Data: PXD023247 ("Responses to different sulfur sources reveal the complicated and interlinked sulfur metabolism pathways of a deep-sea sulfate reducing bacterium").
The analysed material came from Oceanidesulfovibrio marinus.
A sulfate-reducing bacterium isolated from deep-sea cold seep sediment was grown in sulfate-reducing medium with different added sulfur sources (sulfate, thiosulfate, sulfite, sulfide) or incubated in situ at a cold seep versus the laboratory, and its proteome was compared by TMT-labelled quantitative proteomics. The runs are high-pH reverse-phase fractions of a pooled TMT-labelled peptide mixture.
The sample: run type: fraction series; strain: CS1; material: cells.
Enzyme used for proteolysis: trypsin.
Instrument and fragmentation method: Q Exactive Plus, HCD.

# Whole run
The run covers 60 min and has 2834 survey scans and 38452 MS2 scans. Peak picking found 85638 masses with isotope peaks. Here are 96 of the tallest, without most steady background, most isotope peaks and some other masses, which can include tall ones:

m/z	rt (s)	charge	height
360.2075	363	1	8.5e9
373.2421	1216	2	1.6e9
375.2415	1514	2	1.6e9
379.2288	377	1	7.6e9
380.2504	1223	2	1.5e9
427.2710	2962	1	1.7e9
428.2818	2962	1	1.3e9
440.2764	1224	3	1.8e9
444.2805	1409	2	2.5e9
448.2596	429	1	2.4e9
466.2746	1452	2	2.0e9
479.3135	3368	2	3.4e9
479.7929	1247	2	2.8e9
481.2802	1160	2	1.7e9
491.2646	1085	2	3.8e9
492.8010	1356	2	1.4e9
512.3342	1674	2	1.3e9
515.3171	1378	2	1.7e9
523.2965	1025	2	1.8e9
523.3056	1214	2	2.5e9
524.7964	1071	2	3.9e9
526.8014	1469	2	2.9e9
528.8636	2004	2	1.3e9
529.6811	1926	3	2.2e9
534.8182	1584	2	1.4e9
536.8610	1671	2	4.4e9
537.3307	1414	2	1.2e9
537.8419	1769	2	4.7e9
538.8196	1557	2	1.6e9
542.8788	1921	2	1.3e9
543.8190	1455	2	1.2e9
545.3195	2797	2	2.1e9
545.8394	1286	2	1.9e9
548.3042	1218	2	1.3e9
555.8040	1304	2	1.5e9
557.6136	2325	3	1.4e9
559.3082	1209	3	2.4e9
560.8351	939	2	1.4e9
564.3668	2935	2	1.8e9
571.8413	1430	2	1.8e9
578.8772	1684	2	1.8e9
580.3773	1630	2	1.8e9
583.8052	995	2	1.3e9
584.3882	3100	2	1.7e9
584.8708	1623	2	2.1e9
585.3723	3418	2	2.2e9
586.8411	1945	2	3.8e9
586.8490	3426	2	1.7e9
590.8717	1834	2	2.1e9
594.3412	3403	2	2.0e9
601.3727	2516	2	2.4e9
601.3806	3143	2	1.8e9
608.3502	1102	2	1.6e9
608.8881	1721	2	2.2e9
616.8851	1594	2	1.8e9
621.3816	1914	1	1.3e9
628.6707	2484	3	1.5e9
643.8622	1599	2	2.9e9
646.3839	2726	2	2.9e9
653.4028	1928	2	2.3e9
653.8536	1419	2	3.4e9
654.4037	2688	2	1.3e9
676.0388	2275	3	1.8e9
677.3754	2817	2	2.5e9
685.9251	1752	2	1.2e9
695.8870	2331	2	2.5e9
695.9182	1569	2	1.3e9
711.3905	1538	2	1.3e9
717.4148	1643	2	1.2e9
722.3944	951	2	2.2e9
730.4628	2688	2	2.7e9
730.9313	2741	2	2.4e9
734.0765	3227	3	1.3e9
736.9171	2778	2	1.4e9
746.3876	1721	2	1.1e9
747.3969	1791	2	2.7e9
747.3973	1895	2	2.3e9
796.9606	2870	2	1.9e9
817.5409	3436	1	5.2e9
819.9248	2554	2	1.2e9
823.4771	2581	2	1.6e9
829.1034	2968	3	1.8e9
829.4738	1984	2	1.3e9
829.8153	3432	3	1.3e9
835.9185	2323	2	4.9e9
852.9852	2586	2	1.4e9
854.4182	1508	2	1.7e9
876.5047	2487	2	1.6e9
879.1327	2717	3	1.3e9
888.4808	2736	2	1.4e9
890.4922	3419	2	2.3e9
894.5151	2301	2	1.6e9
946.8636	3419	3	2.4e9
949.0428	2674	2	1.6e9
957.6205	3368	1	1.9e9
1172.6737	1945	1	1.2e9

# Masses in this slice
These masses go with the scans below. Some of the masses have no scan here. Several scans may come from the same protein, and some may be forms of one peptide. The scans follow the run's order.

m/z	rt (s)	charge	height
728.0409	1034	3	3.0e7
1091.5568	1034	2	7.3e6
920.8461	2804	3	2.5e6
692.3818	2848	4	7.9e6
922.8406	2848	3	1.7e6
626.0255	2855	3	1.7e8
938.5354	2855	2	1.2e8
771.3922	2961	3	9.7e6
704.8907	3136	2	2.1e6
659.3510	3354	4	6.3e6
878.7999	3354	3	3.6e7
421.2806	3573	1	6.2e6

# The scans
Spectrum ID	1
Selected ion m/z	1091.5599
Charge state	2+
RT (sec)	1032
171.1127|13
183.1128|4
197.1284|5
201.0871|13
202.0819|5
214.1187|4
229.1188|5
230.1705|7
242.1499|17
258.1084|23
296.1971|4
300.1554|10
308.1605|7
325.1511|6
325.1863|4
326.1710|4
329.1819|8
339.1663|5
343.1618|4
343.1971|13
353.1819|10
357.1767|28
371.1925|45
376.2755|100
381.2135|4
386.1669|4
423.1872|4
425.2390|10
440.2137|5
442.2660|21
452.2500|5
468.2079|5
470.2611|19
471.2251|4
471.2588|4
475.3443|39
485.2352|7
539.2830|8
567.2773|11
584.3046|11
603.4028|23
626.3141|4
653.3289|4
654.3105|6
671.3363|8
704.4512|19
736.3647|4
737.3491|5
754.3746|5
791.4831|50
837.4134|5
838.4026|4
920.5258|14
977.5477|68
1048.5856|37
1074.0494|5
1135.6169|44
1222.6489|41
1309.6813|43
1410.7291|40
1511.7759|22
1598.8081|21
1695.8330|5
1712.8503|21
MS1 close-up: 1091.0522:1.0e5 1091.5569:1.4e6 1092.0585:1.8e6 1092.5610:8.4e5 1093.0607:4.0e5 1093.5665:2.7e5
Shortlist:
1) LGAEVNSTTSSSAGESTQVK(tmt), probability 99%
Source protein: Phosphoenolpyruvate synthase (DQK91_06945, A0A6P1ZK04)
Annotation:
  376.28 y1
  475.34 y2
  603.40 y3
  704.45 y4
  791.48 y5
  920.53 y6
  977.55 y7
  1048.59 y8
  1135.62 y9
  1222.65 y10
  1309.68 y11
  1410.73 y12
  1511.78 y13
  1598.81 y14
  1712.85 y15
  171.11 b2
  242.15 b3
  371.19 b4
  470.26 b5
  584.30 b6
  671.34 b7
  1695.83 y15-NH3
  353.18 b4-H2O
  452.25 b5-H2O
  567.28 b6-NH3
  653.33 b7-H2O
  654.31 b7-NH3
  754.37 b8-H2O
  343.20 a4
  442.27 a5
  201.09 internal-AE
  202.08 internal-NS
  214.12 internal-VN
  229.12 internal-EV
  258.11 internal-GAE
  300.16 internal-AEV
  325.15 internal-EVN-H2O
  329.18 internal-TQV
  343.16 internal-EVN
  357.18 internal-GAEV
  230.17 tag ion

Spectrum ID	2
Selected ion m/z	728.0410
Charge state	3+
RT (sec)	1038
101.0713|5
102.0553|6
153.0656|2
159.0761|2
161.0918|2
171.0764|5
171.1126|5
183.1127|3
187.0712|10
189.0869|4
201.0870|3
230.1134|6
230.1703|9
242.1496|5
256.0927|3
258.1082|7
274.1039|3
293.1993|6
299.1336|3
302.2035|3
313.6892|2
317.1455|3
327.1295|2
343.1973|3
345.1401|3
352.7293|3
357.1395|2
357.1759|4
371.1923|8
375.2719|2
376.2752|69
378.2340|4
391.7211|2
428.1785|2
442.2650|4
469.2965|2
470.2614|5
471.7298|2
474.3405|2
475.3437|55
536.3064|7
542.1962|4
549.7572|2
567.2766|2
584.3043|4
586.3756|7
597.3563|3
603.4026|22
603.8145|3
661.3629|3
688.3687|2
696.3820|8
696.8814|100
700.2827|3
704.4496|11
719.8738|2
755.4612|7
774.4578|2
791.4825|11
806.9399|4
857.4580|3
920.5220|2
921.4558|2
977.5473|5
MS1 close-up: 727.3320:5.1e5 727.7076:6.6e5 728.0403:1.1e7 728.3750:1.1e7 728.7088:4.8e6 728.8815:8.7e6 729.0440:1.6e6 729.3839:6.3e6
The same neutral mass as scan 1, at another charge and at about the same time. The peaks in common include that scan's b6, y1, y2, y3, y4, y5, y6 and y7.
Shortlist:
1) LGAEVNSTTSSSAGESTQVK(tmt), probability 99%
Source protein: Phosphoenolpyruvate synthase (DQK91_06945, A0A6P1ZK04)
Annotation:
  376.28 y1
  475.34 y2
  603.40 y3
  302.20 y3 2+
  704.45 y4
  352.73 y4 2+
  791.48 y5
  920.52 y6
  977.55 y7
  171.11 b2
  242.15 b3
  371.19 b4
  470.26 b5
  584.30 b6
  586.38 y3-NH3
  774.46 y5-NH3
  567.28 b6-NH3
  343.20 a4
  442.27 a5
  159.08 internal-SA
  161.09 internal-ST-CO
  171.08 internal-ST-H2O
  187.07 internal-GE
  189.09 internal-ST
  201.09 internal-AE
  230.11 internal-TQ
  256.09 internal-GES-H2O
  258.11 internal-GAE
  274.10 internal-GES
  299.13 internal-STQ-H2O
  317.15 internal-STQ
  345.14 internal-SAGE
  357.18 internal-GAEV
  101.07 Q immonium
  102.06 E immonium
  230.17 tag ion

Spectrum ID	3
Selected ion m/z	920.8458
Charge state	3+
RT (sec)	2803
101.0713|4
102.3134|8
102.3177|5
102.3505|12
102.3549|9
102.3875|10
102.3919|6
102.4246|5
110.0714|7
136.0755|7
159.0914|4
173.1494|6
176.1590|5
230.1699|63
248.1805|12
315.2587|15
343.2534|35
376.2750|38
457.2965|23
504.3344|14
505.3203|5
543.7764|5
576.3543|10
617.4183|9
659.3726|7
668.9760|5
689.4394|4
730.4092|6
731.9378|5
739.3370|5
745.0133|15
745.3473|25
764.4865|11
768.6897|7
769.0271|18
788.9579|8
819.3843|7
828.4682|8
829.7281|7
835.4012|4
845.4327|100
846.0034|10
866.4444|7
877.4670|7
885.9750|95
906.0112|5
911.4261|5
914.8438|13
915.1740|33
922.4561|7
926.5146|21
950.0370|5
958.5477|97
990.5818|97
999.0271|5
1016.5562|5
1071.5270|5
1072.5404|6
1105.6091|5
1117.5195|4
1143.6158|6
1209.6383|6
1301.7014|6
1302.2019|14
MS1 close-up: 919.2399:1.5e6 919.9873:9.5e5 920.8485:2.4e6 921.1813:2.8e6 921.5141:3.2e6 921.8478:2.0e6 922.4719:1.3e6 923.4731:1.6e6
Shortlist:
1) (tmt)-INW(ox)ADPEINK(tmt)DPEFLQK(tmt), probability 90%
Source protein: Phosphoenolpyruvate synthase (DQK91_06945, A0A6P1ZK04)
Annotation:
  376.28 y1
  504.33 y2
  617.42 y3
  764.49 y4
  990.58 y6
  1105.61 y7
  731.94 y8 2+
  788.96 y9 2+
  958.55 y12 2+
  1209.64 y16 2+
  343.25 b1
  457.30 b2
  659.37 b3
  730.41 b4
  845.43 b5
  1071.53 b7
  828.47 b10 2+
  885.98 b11 2+
  999.03 b13 2+
  950.04 y12-NH3 2+
  1143.62 y15-H2O 2+
  877.47 b11-NH3 2+
  315.26 a1
  914.84 precursor-H2O 3+
  915.17 precursor-NH3 3+
  926.51 internal-PEINK(tmt)D
  101.07 Q immonium
  159.09 W immonium
  230.17 tag ion

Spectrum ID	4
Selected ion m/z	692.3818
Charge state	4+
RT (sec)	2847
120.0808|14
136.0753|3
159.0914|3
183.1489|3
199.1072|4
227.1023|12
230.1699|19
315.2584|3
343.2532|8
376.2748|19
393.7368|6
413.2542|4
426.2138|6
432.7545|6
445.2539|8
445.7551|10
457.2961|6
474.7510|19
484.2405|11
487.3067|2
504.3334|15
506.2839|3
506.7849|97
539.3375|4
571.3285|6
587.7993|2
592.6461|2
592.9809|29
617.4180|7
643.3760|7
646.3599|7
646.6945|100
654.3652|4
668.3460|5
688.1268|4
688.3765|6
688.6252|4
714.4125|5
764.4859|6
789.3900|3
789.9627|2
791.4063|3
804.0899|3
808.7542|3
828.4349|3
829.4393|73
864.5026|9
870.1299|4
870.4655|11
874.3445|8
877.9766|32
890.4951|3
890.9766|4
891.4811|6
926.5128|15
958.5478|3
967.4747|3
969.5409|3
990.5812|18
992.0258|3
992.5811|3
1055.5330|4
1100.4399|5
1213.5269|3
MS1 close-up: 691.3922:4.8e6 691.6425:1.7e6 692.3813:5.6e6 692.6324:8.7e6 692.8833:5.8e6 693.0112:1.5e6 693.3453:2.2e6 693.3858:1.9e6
Against scan 3, the neutral mass is about 5.98 Da heavier. Recurring here: scan 3's b1, b2, y1, y2, y3 and y4.
Shortlist:
1) (tmt)-INWADPEINK(tmt)DPEFLQK(tmt) with a sodium ion in place of a proton (+21.982 Da) (unlocalised), probability 90%
Source protein: Phosphoenolpyruvate synthase (DQK91_06945, A0A6P1ZK04)
Annotation:
  376.27 y1
  504.33 y2
  617.42 y3
  764.49 y4
  506.78 y6 2+
  571.33 y10 3+
  969.54 y12 2+
  646.69 y12 3+
  808.75 y16 3+
  343.25 b1
  457.30 b2
  643.38 b3
  714.41 b4
  829.44 b5
  1055.53 b7
  877.98 b11 2+
  487.31 y2-NH3
  315.26 a1
  688.13 precursor-NH3 4+
  199.11 internal-PE-CO
  227.10 internal-PE
  926.51 internal-PEINK(tmt)D
  120.08 F immonium
  159.09 W immonium
  230.17 tag ion
  688.38 precursor-NH3 4+ isotope
  688.63 precursor-NH3 4+ 2nd isotope

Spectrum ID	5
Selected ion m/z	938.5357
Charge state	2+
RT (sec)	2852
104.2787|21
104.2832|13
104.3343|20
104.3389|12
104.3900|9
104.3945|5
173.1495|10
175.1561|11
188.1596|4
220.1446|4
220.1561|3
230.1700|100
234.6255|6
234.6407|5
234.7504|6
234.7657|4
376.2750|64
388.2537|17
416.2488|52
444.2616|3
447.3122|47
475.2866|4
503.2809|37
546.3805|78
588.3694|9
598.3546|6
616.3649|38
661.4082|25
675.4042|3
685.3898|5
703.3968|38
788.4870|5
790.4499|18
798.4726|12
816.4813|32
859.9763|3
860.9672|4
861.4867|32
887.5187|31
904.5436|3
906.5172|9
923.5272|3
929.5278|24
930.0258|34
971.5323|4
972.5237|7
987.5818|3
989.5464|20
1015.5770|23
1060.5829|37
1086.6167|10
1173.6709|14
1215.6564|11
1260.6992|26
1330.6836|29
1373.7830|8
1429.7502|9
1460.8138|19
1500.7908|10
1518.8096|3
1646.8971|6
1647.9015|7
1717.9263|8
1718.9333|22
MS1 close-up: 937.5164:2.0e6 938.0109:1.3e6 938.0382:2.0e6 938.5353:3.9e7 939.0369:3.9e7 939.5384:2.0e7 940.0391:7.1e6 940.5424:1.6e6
Shortlist:
1) (tmt)-WSLSLAQAEDVAK(tmt), probability 99%
Source protein: Phosphoenolpyruvate synthase (DQK91_06945, A0A6P1ZK04)
Annotation:
  376.28 y1
  447.31 y2
  546.38 y3
  661.41 y4
  790.45 y5
  861.49 y6
  989.55 y7
  1060.58 y8
  1173.67 y9
  1260.70 y10
  1373.78 y11
  1460.81 y12
  416.25 b1
  503.28 b2
  616.36 b3
  703.40 b4
  816.48 b5
  887.52 b6
  1015.58 b7
  1086.62 b8
  1215.66 b9
  1330.68 b10
  1429.75 b11
  1500.79 b12
  971.53 y7-H2O
  972.52 y7-NH3
  598.35 b3-H2O
  685.39 b4-H2O
  798.47 b5-H2O
  388.25 a1
  475.29 a2
  588.37 a3
  675.40 a4
  788.49 a5
  987.58 a7
  929.53 precursor-H2O 2+
  930.03 precursor-NH3 2+
  230.17 tag ion

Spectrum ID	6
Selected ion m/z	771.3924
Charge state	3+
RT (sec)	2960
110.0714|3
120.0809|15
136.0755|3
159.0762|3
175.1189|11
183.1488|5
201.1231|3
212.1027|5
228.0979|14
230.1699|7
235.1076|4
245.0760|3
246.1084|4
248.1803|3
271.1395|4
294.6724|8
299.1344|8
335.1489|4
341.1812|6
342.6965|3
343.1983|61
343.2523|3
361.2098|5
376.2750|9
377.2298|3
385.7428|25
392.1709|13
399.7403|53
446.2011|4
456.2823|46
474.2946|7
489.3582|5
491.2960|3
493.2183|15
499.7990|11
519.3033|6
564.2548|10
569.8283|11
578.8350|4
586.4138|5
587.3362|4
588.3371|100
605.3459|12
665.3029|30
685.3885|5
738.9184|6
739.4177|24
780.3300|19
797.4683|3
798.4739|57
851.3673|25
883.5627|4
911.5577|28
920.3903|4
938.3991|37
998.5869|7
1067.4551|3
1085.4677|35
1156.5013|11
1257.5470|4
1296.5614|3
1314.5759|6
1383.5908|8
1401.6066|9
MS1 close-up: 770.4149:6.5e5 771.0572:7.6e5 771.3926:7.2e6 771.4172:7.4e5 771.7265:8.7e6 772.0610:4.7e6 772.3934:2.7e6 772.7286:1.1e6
Shortlist:
1) (tmt)-MINPLISGTAFSADTATGC(cam)R, probability 99%
Source protein: Phosphoenolpyruvate synthase (DQK91_06945, A0A6P1ZK04)
Annotation:
  175.12 y1
  335.15 y2
  392.17 y3
  493.22 y4
  564.25 y5
  665.30 y6
  780.33 y7
  851.37 y8
  938.40 y9
  1085.47 y10
  1156.50 y11
  1257.55 y12
  1314.58 y13
  1401.61 y14
  361.21 b1
  474.29 b2
  588.34 b3
  685.39 b4
  798.47 b5
  911.56 b6
  998.59 b7
  920.39 y9-H2O
  1067.46 y10-H2O
  1296.56 y13-H2O
  1383.59 y14-H2O
  456.28 b2-H2O
  883.56 a6
  159.08 internal-GT
  201.12 internal-IS
  212.10 internal-NP
  228.10 internal-SGT-H2O
  235.11 internal-FS
  246.11 internal-SGT
  120.08 F immonium
  230.17 tag ion

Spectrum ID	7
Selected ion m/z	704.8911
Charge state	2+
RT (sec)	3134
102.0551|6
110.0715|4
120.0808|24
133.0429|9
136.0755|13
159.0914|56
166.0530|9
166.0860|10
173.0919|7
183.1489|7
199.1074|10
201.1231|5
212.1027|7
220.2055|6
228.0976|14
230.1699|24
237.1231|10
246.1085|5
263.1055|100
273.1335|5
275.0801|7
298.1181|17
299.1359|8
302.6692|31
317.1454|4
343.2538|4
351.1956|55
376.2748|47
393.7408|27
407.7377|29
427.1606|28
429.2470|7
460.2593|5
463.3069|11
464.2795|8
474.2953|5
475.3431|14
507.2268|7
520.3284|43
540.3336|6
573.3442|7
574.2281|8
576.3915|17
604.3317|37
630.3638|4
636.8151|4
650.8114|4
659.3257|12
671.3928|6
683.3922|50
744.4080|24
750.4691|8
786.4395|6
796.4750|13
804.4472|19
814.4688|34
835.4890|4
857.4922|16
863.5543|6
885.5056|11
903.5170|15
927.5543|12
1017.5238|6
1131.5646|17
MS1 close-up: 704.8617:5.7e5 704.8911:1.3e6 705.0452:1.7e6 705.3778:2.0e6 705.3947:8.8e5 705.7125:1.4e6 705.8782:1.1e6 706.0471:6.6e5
Shortlist:
1) (tmt)-M(ox)INPLISGTAF, probability 80%
Source protein: Phosphoenolpyruvate synthase (DQK91_06945, A0A6P1ZK04), if the peptide is right
Annotation:
  166.09 y1
  237.12 y2
  604.33 b3
  814.47 b5
  927.55 b6
  540.33 b3-CH4SO
  750.47 b5-CH4SO
  863.55 b6-CH4SO
  120.08 F immonium
  230.17 tag ion

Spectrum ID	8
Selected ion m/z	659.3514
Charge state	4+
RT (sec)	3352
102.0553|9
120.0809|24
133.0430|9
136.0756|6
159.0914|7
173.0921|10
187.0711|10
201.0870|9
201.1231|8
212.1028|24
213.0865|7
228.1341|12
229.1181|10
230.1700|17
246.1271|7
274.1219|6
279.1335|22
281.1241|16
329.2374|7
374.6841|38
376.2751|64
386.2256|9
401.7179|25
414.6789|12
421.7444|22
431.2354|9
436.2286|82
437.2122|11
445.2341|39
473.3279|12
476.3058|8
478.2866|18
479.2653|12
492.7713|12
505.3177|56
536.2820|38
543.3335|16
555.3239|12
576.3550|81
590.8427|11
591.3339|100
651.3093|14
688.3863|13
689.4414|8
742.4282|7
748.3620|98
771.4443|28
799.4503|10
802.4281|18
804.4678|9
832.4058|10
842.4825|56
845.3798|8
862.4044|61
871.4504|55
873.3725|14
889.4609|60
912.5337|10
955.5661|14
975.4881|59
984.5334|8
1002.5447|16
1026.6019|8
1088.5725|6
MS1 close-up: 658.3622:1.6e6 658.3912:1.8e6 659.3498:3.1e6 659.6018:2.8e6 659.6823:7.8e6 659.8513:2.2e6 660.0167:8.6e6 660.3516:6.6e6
Shortlist:
1) (tmt)-EAILDAIATAESTGEEDIAEK(tmt), probability 99%
Source protein: Phosphoenolpyruvate synthase (DQK91_06945, A0A6P1ZK04)
Annotation:
  376.28 y1
  505.32 y2
  576.36 y3
  689.44 y4
  804.47 y5
  543.33 b3
  771.44 b5
  842.48 b6
  955.57 b7
  1026.60 b8
  102.06 E immonium
  230.17 tag ion
Probably mixed in: (tmt)-VFDPNSILNPDVFRD [z=3] - y3 437.21, b2 476.31, y4 536.28, b3 591.33, y5 651.31, b4 688.39, y6 748.36, b5 802.43, y7 862.40, b6 889.46, y8 975.49, b7 1002.54, y9 1088.57

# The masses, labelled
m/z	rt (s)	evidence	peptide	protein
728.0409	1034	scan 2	LGAEVNSTTSSSAGESTQVK(tmt)	Phosphoenolpyruvate synthase (A0A6P1ZK04)
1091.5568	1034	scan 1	LGAEVNSTTSSSAGESTQVK(tmt)	Phosphoenolpyruvate synthase (A0A6P1ZK04)
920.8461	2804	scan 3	(tmt)-INW(ox)ADPEINK(tmt)DPEFLQK(tmt)	Phosphoenolpyruvate synthase (A0A6P1ZK04)
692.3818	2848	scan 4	(tmt)-INWADPEINK(tmt)DPEFLQK(tmt) and a sodium ion in place of a proton (+21.982 Da), position not fixed by the fragments	Phosphoenolpyruvate synthase (A0A6P1ZK04)
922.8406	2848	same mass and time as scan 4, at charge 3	(tmt)-INWADPEINK(tmt)DPEFLQK(tmt) with a sodium ion in place of a proton (+21.982 Da); the site is not settled	Phosphoenolpyruvate synthase (A0A6P1ZK04)
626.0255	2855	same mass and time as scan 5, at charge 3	(tmt)-WSLSLAQAEDVAK(tmt)	Phosphoenolpyruvate synthase (A0A6P1ZK04)
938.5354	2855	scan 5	(tmt)-WSLSLAQAEDVAK(tmt)	Phosphoenolpyruvate synthase (A0A6P1ZK04)
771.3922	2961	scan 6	(tmt)-MINPLISGTAFSADTATGC(cam)R	Phosphoenolpyruvate synthase (A0A6P1ZK04)
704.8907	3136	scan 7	(tmt)-M(ox)INPLISGTAF (uncertain)	Phosphoenolpyruvate synthase (A0A6P1ZK04), if the peptide is right
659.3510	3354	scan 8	(tmt)-EAILDAIATAESTGEEDIAEK(tmt)	Phosphoenolpyruvate synthase (A0A6P1ZK04)
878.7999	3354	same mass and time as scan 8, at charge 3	(tmt)-EAILDAIATAESTGEEDIAEK(tmt)	Phosphoenolpyruvate synthase (A0A6P1ZK04)
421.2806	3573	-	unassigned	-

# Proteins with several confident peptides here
- Scans 1, 2, 3, 4, 5, 6 and 8: 5 peptides of Phosphoenolpyruvate synthase (DQK91_06945, A0A6P1ZK04). These scans cover residues 107-123, 128-147, 265-285, 304-323 and 397-409 of its 1201 residues. Scan 7 may belong here too.